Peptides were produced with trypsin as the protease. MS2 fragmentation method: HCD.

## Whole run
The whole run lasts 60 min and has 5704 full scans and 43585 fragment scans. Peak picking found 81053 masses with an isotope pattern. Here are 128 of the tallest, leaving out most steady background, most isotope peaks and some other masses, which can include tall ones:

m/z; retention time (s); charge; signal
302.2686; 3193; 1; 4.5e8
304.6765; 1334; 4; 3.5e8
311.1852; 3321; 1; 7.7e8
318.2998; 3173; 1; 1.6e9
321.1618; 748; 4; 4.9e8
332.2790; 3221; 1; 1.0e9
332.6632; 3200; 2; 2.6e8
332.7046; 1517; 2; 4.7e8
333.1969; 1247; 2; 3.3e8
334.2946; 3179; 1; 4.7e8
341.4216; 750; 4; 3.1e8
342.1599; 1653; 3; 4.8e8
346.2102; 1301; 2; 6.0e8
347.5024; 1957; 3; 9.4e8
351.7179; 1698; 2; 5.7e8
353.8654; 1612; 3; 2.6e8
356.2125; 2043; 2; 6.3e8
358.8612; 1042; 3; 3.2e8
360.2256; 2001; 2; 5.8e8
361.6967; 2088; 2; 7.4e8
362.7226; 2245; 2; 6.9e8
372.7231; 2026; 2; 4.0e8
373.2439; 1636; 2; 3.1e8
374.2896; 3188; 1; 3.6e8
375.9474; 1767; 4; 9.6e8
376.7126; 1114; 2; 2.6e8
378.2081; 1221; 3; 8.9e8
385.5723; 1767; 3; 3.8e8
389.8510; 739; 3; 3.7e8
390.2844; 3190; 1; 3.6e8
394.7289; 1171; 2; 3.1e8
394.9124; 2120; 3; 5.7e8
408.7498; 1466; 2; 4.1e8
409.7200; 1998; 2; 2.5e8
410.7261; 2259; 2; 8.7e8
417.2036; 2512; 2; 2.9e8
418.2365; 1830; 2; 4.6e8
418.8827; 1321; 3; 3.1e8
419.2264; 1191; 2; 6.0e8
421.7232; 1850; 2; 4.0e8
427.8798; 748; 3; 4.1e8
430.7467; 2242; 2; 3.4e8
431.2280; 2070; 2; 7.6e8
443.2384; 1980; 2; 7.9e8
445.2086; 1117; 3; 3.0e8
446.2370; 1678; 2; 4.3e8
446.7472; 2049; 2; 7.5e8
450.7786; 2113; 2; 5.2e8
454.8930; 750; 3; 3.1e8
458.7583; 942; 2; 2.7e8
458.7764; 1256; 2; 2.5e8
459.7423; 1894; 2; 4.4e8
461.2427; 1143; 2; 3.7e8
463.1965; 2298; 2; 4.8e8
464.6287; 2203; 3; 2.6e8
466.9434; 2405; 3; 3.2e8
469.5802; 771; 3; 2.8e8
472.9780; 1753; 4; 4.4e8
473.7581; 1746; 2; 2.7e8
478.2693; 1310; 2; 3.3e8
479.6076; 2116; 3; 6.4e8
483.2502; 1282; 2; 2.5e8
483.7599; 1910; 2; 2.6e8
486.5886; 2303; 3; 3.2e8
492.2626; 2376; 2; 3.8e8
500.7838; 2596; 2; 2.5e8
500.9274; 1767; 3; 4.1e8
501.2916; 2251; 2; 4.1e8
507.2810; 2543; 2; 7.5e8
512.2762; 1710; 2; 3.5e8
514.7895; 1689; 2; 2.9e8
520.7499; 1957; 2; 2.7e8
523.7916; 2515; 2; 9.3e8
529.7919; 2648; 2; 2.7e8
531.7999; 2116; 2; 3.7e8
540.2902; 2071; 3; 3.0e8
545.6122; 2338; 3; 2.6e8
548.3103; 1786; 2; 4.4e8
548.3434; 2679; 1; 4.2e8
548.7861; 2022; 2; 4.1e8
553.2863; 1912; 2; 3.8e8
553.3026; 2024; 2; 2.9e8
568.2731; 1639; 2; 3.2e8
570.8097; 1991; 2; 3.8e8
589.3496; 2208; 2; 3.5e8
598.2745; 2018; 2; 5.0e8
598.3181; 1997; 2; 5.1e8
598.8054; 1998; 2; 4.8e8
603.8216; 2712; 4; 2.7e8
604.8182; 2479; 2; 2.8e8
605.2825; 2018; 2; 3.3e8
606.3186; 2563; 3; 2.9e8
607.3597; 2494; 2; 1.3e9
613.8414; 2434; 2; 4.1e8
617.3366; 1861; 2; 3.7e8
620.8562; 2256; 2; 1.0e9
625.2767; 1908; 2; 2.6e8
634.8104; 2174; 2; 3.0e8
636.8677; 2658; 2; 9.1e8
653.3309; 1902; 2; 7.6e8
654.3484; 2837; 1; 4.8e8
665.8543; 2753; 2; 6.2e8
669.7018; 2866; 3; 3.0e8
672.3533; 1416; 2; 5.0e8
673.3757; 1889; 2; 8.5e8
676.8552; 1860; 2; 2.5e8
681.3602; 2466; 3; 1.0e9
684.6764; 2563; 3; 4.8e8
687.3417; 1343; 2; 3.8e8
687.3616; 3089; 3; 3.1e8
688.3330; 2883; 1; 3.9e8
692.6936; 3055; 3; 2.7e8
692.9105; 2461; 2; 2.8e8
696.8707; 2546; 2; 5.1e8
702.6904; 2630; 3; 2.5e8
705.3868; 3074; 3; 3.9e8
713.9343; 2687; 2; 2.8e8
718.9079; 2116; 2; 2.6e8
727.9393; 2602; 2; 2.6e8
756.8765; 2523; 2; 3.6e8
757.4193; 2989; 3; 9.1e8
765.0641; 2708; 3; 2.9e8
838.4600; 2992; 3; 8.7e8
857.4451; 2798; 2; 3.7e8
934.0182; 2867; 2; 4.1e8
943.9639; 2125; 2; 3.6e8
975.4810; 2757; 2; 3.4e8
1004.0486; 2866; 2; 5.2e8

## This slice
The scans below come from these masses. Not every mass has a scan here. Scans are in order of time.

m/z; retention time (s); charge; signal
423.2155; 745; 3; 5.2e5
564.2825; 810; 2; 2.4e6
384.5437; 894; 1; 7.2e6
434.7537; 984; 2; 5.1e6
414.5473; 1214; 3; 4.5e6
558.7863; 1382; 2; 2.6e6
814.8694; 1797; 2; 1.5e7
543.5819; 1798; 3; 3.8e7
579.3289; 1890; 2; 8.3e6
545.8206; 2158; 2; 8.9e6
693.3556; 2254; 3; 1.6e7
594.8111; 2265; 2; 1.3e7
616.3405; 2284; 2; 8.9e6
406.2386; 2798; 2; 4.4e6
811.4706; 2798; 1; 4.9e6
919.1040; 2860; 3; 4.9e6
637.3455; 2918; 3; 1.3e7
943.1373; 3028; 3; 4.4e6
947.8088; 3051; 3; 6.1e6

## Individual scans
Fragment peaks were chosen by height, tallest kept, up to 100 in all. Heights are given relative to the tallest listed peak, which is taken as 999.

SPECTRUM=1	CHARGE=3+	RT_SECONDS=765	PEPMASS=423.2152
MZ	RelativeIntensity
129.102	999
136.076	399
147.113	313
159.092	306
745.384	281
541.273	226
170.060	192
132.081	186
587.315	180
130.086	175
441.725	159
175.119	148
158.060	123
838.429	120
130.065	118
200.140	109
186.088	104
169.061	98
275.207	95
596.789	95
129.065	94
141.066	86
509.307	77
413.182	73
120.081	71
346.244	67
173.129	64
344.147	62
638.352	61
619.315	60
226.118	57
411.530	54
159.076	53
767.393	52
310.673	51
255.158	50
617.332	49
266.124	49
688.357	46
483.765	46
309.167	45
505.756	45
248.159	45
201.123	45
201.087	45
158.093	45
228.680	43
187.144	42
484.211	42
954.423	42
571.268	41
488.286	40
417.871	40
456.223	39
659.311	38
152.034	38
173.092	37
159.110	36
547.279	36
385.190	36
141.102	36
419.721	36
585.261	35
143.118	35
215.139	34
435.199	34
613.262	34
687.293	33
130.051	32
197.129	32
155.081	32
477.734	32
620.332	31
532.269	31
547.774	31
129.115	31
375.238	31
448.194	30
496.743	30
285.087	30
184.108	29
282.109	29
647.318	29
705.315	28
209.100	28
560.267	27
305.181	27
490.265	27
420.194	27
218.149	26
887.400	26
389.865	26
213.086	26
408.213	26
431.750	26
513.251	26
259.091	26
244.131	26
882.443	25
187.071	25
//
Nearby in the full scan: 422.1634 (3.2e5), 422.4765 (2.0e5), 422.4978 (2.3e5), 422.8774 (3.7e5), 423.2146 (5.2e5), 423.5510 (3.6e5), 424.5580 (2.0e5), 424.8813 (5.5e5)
Interpreted peaks: y_1 147.113, y_2 275.207, y_3 346.244, y_4 509.307, y_4^2 255.158, y_5 638.352, y_6 767.393, y_7 838.429, y_7^2 419.721, y_8^2 483.765, y_9^2 541.273, y_1-18 129.102, y_1-17 130.086, y_5-18^2 310.673, y_9-18^2 532.269, b_3-17 413.182, b_5-17 613.262, immonium Y 136.076, immonium W 159.092
Candidates: {"WDKAEEYAKK": "secure, 99%"}

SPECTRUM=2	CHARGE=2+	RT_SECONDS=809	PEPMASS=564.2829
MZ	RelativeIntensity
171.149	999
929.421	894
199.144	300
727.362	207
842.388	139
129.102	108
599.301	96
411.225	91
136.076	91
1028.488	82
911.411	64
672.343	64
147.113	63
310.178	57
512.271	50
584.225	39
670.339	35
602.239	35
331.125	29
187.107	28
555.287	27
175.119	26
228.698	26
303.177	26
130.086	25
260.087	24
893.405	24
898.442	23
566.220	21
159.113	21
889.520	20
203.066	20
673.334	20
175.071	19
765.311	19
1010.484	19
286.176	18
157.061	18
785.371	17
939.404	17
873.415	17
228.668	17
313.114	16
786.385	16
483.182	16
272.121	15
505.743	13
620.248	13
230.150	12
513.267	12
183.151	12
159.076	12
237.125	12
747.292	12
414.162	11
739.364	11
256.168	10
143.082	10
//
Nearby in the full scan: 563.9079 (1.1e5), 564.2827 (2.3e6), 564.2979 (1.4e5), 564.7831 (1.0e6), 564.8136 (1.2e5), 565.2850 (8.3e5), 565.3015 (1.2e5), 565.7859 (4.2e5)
Interpreted peaks: y_1 147.113, y_2 310.178, y_3 411.225, y_4 512.271, y_5 599.301, y_6 670.339, y_7 727.362, y_8 842.388, y_9 929.421, y_10 1028.488, b_2 199.144, b_3 286.176, y_1-18 129.102, y_1-17 130.086, y_9-18 911.411, y_10-18 1010.484, y_10-18^2 505.743, a_2 171.149, internal AS 159.076, internal VS-28 159.113, internal SD-28 175.071, internal VS 187.107, internal SD 203.066, internal SDG 260.087, internal SDGA 331.125, immonium Y 136.076
Candidates: {"VVSDGASTTYK": "secure, 99%"}

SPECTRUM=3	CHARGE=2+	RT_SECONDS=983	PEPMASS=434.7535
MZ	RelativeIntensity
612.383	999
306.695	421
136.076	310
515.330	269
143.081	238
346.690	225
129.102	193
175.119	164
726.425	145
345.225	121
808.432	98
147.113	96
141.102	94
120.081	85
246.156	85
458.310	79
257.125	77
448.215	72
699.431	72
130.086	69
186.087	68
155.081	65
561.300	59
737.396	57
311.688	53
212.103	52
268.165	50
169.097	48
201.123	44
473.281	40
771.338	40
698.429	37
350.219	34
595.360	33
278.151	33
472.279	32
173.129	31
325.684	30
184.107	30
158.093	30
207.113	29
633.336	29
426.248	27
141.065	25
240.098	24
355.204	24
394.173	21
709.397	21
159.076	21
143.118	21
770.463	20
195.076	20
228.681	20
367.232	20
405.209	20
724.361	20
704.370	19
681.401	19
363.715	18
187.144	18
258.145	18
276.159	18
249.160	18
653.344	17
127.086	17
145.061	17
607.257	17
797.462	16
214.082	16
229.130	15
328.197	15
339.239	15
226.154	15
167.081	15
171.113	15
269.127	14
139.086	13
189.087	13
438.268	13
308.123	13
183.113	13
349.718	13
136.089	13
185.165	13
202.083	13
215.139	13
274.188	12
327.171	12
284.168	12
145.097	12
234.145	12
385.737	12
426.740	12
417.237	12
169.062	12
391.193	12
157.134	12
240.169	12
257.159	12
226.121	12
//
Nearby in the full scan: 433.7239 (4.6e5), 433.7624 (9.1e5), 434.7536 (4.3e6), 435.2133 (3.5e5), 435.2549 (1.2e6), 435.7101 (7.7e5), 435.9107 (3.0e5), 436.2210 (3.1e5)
Interpreted peaks: y_1 175.119, y_2 246.156, y_3 345.225, y_4 458.310, y_5 515.330, y_6 612.383, y_6^2 306.695, y_7 726.425, y_7^2 363.715, y_8 797.462, b_2 143.081, b_3 257.125, y_1-17 158.093, y_3-17 328.197, y_6-17 595.360, y_7-17 709.397, y_7-17^2 355.204, b_3-17 240.098, b_5-17 394.173, a_3 229.130, internal PG-28 127.086, internal GI-28 143.118, internal PG 155.081, internal GI 171.113, internal NP-28 184.107, internal AN 186.087, internal NP 212.103, internal PGI 268.165, internal NPG 269.127, internal PGIV 367.232, internal PGIVA 438.268
Candidates: {"AANPGIVAR": "secure, 99%"}

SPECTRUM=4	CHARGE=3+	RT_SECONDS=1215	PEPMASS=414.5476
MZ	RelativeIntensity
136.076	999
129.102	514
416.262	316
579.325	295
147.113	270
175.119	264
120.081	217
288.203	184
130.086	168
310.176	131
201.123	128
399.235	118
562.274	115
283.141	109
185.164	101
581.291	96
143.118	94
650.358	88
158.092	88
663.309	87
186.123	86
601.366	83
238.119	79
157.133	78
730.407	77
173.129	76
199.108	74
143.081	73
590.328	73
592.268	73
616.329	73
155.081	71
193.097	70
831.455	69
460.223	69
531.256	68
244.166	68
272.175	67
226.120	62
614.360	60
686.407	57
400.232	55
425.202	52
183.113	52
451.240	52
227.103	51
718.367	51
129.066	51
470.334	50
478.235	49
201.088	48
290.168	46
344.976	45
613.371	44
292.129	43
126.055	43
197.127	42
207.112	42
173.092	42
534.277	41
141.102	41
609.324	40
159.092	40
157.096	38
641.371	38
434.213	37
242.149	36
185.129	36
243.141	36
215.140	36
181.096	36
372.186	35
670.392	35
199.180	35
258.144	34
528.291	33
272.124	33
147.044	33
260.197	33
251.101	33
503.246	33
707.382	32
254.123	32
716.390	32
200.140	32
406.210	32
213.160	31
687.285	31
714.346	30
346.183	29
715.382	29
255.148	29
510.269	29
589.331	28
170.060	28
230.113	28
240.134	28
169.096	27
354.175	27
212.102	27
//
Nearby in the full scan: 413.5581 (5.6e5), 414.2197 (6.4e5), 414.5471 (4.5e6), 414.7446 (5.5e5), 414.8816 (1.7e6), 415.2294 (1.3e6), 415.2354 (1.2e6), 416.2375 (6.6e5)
Interpreted peaks: y_1 175.119, y_2 288.203, y_3 416.262, y_4 579.325, y_4^2 290.168, y_5 650.358, y_6 707.382, b_2 243.141, b_3 372.186, b_5 592.268, b_6 663.309, y_1-17 158.092, y_3-17 399.235, b_2-17 226.120, b_3-18 354.175, internal YGA 292.129, immonium Y 136.076
Candidates: {"NKEYGAYQLR": "secure, 99%"}

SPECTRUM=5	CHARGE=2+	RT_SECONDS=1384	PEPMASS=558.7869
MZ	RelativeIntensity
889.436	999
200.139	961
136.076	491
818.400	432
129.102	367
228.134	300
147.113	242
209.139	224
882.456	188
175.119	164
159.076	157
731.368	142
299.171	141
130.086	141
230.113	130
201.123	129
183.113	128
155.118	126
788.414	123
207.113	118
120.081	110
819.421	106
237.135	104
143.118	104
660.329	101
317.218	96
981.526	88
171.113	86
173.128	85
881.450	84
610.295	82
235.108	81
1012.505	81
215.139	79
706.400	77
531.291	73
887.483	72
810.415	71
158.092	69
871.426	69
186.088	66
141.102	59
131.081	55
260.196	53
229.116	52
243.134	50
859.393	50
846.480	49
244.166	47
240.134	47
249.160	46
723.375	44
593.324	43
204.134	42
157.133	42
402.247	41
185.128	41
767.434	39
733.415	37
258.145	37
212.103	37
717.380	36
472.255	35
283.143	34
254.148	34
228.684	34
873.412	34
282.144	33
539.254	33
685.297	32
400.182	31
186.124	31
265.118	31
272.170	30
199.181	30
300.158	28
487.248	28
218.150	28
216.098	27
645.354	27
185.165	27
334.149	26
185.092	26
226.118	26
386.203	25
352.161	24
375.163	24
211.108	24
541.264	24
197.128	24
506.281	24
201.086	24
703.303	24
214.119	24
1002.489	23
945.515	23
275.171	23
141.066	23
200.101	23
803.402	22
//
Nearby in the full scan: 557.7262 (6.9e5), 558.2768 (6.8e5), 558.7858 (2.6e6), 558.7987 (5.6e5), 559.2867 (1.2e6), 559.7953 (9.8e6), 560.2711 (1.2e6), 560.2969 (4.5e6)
Interpreted peaks: y_1 175.119, y_3 402.247, y_4 531.291, y_5 660.329, y_6 731.368, y_7 818.400, y_8 889.436, b_2 228.134, b_3 299.171, b_4 386.203, y_1-17 158.092, y_8-18 871.426, b_2-17 211.108, b_3-17 282.144, a_2 200.139, internal ASA-18 212.103, internal ASA 230.113
Candidates: {"NIASAEENLR": "probable, 95%"}

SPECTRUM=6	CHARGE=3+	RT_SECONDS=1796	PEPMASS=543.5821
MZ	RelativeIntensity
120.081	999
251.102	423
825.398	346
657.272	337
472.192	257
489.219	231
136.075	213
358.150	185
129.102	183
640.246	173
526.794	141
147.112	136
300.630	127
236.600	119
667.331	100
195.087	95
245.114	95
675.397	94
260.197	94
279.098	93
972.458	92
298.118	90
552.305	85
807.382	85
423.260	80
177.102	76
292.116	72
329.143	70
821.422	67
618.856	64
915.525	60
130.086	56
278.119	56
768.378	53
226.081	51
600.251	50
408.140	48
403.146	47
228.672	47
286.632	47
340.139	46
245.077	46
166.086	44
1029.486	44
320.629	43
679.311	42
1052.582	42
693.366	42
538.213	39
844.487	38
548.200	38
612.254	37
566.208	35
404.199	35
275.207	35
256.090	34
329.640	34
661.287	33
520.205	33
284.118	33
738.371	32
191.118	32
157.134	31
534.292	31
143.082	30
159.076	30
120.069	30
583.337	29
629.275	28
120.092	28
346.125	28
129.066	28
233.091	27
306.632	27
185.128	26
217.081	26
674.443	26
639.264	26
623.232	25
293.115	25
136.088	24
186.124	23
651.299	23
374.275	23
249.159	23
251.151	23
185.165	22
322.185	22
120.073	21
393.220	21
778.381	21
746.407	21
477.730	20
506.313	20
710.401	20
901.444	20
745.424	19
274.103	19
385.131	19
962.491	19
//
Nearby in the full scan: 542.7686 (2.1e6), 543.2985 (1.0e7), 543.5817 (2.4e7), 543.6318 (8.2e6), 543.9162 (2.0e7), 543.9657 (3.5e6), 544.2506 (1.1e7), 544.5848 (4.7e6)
Interpreted peaks: y_1 147.112, y_2 260.197, y_3 423.260, y_4 552.305, y_5 667.331, y_6 768.378, y_7 825.398, y_8 972.458, y_9 1029.486, b_2 195.087, b_3 358.150, b_4 472.192, b_4^2 236.600, b_5 600.251, b_5^2 300.630, b_6 657.272, b_6^2 329.143, y_1-18 129.102, y_1-17 130.086, y_4-18 534.292, y_7-18 807.382, y_7-18^2 404.199, y_8-18^2 477.730, b_3-18 340.139, b_5-17^2 292.116, b_6-18 639.264, b_6-17 640.246, b_6-17^2 320.629, a_6 629.275, internal GT 159.076, internal TD 217.081, internal DE 245.077, internal GTD-18 256.090, internal GTD 274.103, internal EY 293.115, internal TDE 346.125, internal GTDE 403.146, internal DEY 408.140, immonium F 120.081, immonium Y 136.075
Candidates: {"HGYNQGFGTDEYLK": "secure, 99%"}

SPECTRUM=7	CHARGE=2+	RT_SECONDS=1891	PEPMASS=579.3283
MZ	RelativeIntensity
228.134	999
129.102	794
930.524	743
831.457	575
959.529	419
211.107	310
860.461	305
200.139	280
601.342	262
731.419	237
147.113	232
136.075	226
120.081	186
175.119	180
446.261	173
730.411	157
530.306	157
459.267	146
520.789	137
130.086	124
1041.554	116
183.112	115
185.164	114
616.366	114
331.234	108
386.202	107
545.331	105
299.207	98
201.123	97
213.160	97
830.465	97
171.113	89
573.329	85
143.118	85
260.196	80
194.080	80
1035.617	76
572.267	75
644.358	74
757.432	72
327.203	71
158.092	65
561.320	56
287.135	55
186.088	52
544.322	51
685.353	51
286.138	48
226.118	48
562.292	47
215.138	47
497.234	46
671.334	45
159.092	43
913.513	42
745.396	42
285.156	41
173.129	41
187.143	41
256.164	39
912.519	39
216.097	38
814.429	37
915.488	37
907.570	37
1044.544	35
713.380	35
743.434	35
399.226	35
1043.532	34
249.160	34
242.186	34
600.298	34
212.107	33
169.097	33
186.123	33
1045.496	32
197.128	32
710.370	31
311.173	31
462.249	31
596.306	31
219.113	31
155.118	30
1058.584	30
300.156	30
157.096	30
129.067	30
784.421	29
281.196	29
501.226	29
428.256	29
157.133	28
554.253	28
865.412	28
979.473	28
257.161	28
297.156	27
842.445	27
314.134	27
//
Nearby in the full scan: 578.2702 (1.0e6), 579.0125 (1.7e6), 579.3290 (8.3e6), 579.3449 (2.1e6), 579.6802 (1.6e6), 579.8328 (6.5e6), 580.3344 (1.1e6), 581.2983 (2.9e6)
Interpreted peaks: y_1 147.113, y_2 260.196, y_3 331.234, y_4 446.261, y_5 545.331, y_6 616.366, y_7 730.411, y_8 831.457, y_9 930.524, y_10 1058.584, b_2 228.134, b_3 327.203, y_1-18 129.102, y_1-17 130.086, y_2-18 242.186, y_7-17 713.380, y_8-17 814.429, y_9-18 912.519, y_10-17 1041.554, y_10-18^2 520.789, b_2-17 211.107, b_6-17 596.306, a_2 200.139, a_3 299.207, internal AV-28 143.118, internal NA-28 158.092, internal AV 171.113, internal VT-28 173.129, internal VT-18 183.112, internal NA 186.088, internal VT 201.123, internal TN 216.097, internal NAV 285.156, internal AVD 286.138, internal TNA 287.135, internal DAL 300.156, internal VTNA 386.202, internal VDAL 399.226
Candidates: {"VQVTNAVDALK": "secure, 99%"}

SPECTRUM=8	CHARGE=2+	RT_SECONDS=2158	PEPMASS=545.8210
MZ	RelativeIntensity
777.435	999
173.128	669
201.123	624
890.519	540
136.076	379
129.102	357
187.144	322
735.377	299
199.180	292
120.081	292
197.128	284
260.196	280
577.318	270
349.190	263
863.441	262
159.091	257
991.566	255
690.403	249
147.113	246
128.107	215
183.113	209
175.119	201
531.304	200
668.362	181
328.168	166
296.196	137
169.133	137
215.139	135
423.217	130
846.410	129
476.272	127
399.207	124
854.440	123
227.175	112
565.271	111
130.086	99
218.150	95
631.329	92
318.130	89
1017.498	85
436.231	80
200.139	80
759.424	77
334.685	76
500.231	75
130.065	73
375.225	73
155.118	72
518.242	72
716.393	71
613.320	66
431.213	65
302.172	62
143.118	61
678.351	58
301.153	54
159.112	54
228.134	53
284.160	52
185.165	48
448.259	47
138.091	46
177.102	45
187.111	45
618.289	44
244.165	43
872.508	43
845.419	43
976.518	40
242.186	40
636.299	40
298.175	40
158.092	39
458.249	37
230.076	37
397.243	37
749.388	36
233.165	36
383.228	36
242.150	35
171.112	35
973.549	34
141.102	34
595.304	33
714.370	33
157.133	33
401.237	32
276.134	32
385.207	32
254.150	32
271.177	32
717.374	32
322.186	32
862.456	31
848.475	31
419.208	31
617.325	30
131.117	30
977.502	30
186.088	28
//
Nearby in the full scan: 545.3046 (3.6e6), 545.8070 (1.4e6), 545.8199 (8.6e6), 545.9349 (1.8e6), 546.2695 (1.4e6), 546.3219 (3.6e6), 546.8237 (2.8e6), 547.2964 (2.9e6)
Interpreted peaks: y_1 147.113, y_2 260.196, y_3 375.225, y_4 476.272, y_5 577.318, y_6 690.403, y_7 777.435, y_8 890.519, y_9 991.566, b_2 201.123, b_4 401.237, y_1-18 129.102, y_1-17 130.086, y_2-18 242.186, y_7-18 759.424, y_8-18 872.508, y_9-18 973.549, b_2-18 183.113, b_3-18 296.196, b_4-18 383.228, a_2 173.128, internal TIS-18 284.160, internal TIS 302.172, internal TTD 318.130, internal LTTD 431.213
Candidates: {"VTISLTTDLK": "secure, 99%"}

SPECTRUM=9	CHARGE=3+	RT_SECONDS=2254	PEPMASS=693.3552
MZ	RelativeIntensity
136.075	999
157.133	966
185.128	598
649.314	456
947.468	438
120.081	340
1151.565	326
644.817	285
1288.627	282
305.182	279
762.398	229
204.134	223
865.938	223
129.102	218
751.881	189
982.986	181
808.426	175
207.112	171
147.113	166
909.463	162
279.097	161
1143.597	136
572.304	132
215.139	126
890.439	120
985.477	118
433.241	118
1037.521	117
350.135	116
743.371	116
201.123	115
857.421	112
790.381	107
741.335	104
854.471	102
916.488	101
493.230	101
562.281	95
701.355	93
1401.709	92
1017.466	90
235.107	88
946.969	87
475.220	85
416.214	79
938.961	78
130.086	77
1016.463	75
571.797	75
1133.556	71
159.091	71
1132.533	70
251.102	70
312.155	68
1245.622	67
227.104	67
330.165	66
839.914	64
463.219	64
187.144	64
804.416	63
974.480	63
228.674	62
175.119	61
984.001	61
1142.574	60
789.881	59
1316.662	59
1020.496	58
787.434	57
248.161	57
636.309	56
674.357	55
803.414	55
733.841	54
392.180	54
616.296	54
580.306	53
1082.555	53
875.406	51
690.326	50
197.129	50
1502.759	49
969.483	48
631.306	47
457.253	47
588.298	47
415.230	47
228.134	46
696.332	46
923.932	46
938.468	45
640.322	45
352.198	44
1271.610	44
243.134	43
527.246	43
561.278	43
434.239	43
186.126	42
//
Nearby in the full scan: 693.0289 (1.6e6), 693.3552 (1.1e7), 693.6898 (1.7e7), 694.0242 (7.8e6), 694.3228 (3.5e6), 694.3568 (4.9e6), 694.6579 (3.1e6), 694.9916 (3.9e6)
Interpreted peaks: y_1 147.113, y_2 204.134, y_3 305.182, y_4 433.241, y_5 562.281, y_6 649.314, y_7 762.398, y_8 909.463, y_9 1037.521, y_10 1151.565, y_11 1288.627, y_11^2 644.817, y_12 1401.709, y_12^2 701.355, y_13 1502.759, y_13^2 751.881, y_14^2 808.426, y_15^2 865.938, y_16^2 947.468, y_17^2 982.986, b_2 185.128, b_4 463.219, b_11 1316.662, y_1-18 129.102, y_1-17 130.086, y_2-18 186.126, y_4-18 415.230, y_4-17 416.214, y_6-18 631.306, y_9-17 1020.496, y_10-18 1133.556, y_11-17 1271.610, y_11-17^2 636.309, y_13-17^2 743.371, y_15-17^2 857.421, y_16-18^2 938.468, y_16-17^2 938.961, y_17-17^2 974.480, a_2 157.133, internal IT-28 187.144, internal IT-18 197.129, internal IS 201.123, internal AY-28 207.112, internal IT 215.139, internal AY 235.107, internal YD-28 251.102, internal YD 279.097, internal DIT-18 312.155, internal DIT 330.165, internal AYD 350.135, internal TLH 352.198, internal YDI 392.180, internal YDIT 493.230, immonium F 120.081, immonium Y 136.075
Candidates: {"LAYDITLHNQFISEQTGK": "secure, 99%"}

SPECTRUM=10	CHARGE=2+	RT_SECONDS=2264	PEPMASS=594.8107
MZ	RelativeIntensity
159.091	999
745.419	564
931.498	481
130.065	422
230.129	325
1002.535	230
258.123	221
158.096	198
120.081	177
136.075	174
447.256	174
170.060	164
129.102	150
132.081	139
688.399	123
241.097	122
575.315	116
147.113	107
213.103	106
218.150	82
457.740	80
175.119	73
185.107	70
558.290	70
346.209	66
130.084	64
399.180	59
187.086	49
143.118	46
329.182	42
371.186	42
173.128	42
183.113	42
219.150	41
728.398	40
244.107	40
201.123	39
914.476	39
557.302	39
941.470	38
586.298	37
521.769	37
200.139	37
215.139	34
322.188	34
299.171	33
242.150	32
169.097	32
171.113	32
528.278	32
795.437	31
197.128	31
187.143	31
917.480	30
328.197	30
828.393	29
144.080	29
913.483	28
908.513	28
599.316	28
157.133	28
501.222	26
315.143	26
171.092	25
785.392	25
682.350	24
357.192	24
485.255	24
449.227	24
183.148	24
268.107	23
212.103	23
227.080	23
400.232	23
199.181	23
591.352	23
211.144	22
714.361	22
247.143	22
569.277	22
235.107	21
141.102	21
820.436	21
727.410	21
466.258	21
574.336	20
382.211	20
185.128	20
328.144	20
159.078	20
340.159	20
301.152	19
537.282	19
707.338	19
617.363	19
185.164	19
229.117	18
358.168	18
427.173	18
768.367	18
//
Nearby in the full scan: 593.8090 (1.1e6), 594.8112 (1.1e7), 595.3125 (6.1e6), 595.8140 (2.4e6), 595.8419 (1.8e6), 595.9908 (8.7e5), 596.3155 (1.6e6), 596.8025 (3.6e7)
Interpreted peaks: y_1 147.113, y_2 218.150, y_3 346.209, y_4 447.256, y_5 575.315, y_6 688.399, y_7 745.419, y_8 931.498, y_8^2 466.258, y_9 1002.535, b_2 258.123, b_4 501.222, y_1-18 129.102, y_1-17 130.084, y_2-18 200.139, y_2-17 201.123, y_3-18 328.197, y_3-17 329.182, y_5-18 557.302, y_5-17 558.290, y_7-18 727.410, y_7-17 728.398, y_8-18 913.483, y_8-17 914.476, y_8-17^2 457.740, a_2 230.129, p-17^2 586.298, internal GL-28 143.118, internal GL 171.113, internal LQ 242.150, internal WG 244.107, internal GLQ 299.171, internal TQA 301.152, internal AWG 315.143, internal WGL 357.192, immonium W 159.091
Candidates: {"WAWGLQTQAK": "secure, 99%"}

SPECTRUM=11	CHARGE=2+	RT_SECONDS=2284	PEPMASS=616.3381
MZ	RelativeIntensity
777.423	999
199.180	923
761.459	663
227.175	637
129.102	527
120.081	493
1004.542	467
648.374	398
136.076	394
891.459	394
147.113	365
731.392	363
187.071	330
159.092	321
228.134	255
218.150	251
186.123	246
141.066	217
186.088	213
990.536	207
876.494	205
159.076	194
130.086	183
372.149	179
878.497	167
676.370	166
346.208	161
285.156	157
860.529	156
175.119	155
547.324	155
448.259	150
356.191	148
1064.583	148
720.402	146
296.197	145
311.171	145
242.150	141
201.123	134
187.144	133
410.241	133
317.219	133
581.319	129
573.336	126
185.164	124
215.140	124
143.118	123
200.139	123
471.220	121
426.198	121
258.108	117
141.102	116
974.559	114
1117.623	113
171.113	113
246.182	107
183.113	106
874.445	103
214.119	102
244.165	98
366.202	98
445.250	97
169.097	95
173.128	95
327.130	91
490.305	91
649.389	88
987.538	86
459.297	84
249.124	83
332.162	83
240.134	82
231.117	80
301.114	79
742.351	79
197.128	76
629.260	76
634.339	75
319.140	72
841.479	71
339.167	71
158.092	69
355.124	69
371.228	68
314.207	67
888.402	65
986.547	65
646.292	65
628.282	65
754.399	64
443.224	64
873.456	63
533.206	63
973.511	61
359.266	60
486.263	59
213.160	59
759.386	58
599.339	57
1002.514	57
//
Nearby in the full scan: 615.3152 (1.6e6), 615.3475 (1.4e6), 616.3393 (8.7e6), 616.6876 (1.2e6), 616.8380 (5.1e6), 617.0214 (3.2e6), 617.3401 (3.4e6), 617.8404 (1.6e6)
Interpreted peaks: y_1 147.113, y_2 218.150, y_3 317.219, y_4 448.259, y_5 547.324, y_6 648.374, y_7 761.459, y_8 860.529, y_9 974.559, b_2 187.071, b_3 258.108, b_4 372.149, b_5 471.220, y_1-18 129.102, y_1-17 130.086, y_2-18 200.139, y_2-17 201.123, b_4-17 355.124, a_2 159.076, a_5 443.224, internal ANV 285.156, internal VIT-18 296.197, internal DAN 301.114, internal VIT 314.207, internal TVM 332.162, internal ITVM 445.250
Candidates: {"ADANVITVMVAK": "secure, 99%"}

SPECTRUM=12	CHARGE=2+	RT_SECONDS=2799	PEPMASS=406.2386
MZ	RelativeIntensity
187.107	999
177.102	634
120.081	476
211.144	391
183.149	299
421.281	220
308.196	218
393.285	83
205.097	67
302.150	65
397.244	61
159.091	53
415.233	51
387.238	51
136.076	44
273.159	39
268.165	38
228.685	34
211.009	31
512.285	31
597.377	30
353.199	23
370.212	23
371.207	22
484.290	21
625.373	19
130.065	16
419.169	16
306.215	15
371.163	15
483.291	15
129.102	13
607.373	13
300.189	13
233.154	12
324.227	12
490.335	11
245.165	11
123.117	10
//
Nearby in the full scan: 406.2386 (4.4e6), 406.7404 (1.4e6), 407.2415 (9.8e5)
Interpreted peaks: y_2 187.107, y_3 300.189, y_4 397.244, b_2 205.097, b_3 302.150, b_4 415.233, b_5 512.285, b_6 625.373, a_2 177.102, a_4 387.238, a_5 484.290, a_6 597.377, internal PL-28 183.149, internal PL 211.144, internal PLP 308.196, internal LPL 324.227, internal PLPL 421.281, immonium F 120.081
Candidates: {"GFPLPLPA": "secure, 98%"}

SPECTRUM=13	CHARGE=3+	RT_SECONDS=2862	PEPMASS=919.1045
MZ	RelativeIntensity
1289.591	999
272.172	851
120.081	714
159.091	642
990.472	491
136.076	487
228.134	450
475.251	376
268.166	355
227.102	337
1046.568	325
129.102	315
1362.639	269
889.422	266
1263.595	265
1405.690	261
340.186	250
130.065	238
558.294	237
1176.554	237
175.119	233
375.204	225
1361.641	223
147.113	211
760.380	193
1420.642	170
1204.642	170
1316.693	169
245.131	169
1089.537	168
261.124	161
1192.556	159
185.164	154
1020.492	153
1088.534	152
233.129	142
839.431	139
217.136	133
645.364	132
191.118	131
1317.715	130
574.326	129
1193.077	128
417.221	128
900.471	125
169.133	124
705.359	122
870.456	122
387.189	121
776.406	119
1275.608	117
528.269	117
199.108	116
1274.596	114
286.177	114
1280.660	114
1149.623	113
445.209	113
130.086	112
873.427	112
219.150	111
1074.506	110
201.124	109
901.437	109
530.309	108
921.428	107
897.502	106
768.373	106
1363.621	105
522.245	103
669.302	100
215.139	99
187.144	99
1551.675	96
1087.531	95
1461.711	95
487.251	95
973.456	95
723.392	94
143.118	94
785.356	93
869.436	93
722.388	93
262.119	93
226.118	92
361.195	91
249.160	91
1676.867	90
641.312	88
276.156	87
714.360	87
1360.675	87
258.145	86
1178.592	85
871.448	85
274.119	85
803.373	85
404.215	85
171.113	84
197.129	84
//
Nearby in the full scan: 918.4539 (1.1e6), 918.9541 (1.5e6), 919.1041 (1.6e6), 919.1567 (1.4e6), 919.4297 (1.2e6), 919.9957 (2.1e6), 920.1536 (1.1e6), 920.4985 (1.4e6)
Interpreted peaks: y_1 147.113, y_2 276.156, y_3 404.215, y_4 475.251, y_5 574.326, y_6 645.364, y_7 760.380, y_8 889.422, y_9 990.472, y_10 1176.554, y_11 1263.595, b_4 445.209, b_5 558.294, b_6 705.359, b_7 776.406, b_13 1360.675, y_1-18 129.102, y_1-17 130.086, y_2-18 258.145, y_3-17 387.189, y_9-17 973.456, a_2 191.118, internal PEI 340.186, internal PTTLD 528.269, immonium F 120.081, immonium W 159.091
Candidates: {"AFPEIFAPTTLDGMSWTEDAVAQEK isolated at M+1": "favoured, 75%", "AFPELFAPTTLDGMSWTEDAVAQEK isolated at M+1": "outside chance, 20%"}

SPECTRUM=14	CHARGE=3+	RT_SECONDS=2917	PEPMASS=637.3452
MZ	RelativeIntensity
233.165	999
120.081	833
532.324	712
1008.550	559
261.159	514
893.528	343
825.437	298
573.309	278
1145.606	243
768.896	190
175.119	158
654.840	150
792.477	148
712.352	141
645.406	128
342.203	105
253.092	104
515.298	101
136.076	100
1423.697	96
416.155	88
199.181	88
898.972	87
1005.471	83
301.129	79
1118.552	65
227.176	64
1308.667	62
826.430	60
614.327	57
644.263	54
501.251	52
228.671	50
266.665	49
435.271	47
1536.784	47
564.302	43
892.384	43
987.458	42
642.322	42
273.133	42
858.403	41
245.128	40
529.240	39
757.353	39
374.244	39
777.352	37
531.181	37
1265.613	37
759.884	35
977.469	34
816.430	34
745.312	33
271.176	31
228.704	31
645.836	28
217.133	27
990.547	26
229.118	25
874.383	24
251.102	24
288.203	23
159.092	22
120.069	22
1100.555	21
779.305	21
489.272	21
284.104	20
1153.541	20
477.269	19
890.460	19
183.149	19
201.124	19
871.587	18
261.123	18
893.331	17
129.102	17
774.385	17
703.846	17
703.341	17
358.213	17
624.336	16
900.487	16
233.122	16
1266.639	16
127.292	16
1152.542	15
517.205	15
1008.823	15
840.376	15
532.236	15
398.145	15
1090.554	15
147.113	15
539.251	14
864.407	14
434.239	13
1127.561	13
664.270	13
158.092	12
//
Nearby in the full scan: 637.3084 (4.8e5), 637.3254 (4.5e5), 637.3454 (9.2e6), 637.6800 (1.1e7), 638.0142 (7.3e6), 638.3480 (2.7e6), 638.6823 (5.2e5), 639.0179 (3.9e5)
Interpreted peaks: y_1 175.119, y_2 288.203, y_3 435.271, y_4 532.324, y_4^2 266.665, y_5 645.406, y_6 792.477, y_7 893.528, y_8 1008.550, y_9 1145.606, y_9^2 573.309, y_10 1308.667, y_10^2 654.840, y_11 1423.697, y_11^2 712.352, y_12 1536.784, y_12^2 768.896, y_13^2 825.437, y_14^2 898.972, b_2 261.159, b_3 374.244, b_9 1118.552, b_10 1265.613, y_1-17 158.092, y_2-17 271.176, y_4-17 515.298, y_8-18 990.547, y_9-18^2 564.302, y_10-18^2 645.836, y_11-18^2 703.341, y_11-17^2 703.846, y_12-18^2 759.884, y_13-18^2 816.430, y_14-17^2 890.460, a_2 233.165, a_9 1090.554, internal IL-28 199.181, internal LD-28 201.124, internal PF-28 217.133, internal IL 227.176, internal LD 229.118, internal PF 245.128, internal HD 253.092, internal YH-28 273.133, internal YH 301.129, internal ILD 342.203, internal FIP 358.213, internal DYH 416.155, internal FILD 489.272, internal YHDT 517.205, internal LDYH 529.240, internal DYHD 531.181, immonium F 120.081, immonium Y 136.076
Candidates: {"LFILDYHDTFIPFLR": "secure, 99%"}

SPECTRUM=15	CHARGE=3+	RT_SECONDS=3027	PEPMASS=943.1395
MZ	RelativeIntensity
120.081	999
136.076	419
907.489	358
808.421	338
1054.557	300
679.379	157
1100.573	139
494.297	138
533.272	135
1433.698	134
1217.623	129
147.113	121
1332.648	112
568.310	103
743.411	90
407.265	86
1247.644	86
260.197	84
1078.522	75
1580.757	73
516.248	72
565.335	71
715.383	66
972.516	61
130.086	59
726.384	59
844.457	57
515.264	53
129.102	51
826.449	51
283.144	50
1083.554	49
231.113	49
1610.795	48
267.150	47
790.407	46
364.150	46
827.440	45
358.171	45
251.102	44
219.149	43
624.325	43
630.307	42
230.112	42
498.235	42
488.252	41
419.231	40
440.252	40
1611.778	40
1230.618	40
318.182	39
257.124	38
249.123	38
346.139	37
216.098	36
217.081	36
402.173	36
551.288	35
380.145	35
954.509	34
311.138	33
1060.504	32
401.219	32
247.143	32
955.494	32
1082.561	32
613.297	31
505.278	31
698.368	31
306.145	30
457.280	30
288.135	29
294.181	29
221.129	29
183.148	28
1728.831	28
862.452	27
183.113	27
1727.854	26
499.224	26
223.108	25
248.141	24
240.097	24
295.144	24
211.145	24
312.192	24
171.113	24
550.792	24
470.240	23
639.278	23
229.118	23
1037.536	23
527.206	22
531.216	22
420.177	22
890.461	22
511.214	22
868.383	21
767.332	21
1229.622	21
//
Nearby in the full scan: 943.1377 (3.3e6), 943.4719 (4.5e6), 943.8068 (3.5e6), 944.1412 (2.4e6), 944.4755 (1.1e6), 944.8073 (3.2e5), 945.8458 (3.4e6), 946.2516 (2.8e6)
Interpreted peaks: y_1 147.113, y_2 260.197, y_3 407.265, y_4 494.297, y_5 565.335, y_6 679.379, y_7 808.421, y_8 907.489, y_9 1054.557, y_10 1217.623, y_11 1332.648, y_12 1433.698, y_13 1580.757, b_2 171.113, b_3 318.182, b_4 419.231, b_5 533.272, b_7 743.411, b_8 844.457, b_9 972.516, b_10 1100.573, b_11 1247.644, b_14 1610.795, y_1-18 129.102, y_1-17 130.086, y_7-18 790.407, y_8-17 890.461, y_9-17 1037.536, b_4-18 401.219, b_5-18 515.264, b_5-17 516.248, b_6-17 613.297, b_7-17 726.384, b_8-18 826.449, b_9-18 954.509, b_9-17 955.494, b_10-18 1082.561, b_10-17 1083.554, b_11-18 1229.622, b_11-17 1230.618, a_5 505.278, internal PL-28 183.148, internal PL 211.145, internal TN 216.098, internal TD 217.081, internal FV-28 219.149, internal FT-28 221.129, internal VE 229.118, internal TQ 230.112, internal FT-18 231.113, internal FV 247.143, internal FT 249.123, internal QQ 257.124, internal FF-28 267.150, internal YF-28 283.144, internal GFT-18 288.135, internal PLT-18 294.181, internal FF 295.144, internal GFT 306.145, internal YF 311.138, internal PLT 312.192, internal FTD-18 346.139, internal TQQ 358.171, internal FTD 364.150, internal TDY 380.145, internal PLTQ 440.252, internal PLTQQ 568.310, internal PLTQQF 715.383, immonium F 120.081, immonium Y 136.076
Candidates: {"LGFTNPLTQQFFTDYFVENASFLK": "secure, 99%"}

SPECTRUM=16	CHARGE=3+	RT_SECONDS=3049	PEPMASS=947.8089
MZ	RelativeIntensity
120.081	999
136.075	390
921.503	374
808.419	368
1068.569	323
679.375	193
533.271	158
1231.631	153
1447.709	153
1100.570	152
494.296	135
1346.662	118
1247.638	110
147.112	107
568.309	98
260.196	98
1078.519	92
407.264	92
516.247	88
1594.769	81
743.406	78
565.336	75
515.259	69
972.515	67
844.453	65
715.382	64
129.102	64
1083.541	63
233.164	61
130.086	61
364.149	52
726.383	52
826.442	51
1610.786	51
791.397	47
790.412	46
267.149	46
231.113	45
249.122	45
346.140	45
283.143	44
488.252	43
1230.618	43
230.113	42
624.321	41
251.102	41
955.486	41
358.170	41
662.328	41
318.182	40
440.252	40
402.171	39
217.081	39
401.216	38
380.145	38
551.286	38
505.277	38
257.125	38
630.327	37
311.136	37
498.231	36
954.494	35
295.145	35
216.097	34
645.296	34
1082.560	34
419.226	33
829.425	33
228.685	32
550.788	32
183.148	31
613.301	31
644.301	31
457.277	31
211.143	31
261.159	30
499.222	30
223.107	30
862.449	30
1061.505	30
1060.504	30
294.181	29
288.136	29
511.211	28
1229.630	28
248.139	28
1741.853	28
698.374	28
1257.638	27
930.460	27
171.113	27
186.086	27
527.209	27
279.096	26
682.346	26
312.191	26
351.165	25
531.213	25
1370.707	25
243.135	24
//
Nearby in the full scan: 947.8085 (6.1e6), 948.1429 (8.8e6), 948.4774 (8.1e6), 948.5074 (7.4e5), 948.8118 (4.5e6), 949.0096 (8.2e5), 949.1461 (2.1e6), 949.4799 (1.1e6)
Interpreted peaks: none made
Candidates: no reliable match

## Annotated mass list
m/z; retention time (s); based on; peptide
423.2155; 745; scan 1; WDKAEEYAKK
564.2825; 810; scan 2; VVSDGASTTYK
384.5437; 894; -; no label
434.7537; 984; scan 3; AANPGIVAR
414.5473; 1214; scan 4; NKEYGAYQLR
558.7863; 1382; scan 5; NIASAEENLR
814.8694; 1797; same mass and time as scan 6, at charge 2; HGYNQGFGTDEYLK
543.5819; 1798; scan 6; HGYNQGFGTDEYLK
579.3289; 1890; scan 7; VQVTNAVDALK
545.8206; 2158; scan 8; VTISLTTDLK
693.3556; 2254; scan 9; LAYDITLHNQFISEQTGK
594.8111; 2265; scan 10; WAWGLQTQAK
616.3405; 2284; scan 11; ADANVITVMVAK
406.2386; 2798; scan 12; GFPLPLPA
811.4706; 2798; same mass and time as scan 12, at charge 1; GFPLPLPA
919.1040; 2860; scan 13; AFPEIFAPTTLDGMSWTEDAVAQEK isolated at M+1 (I or L uncertain)
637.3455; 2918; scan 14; LFILDYHDTFIPFLR
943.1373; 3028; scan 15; LGFTNPLTQQFFTDYFVENASFLK
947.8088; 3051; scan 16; no label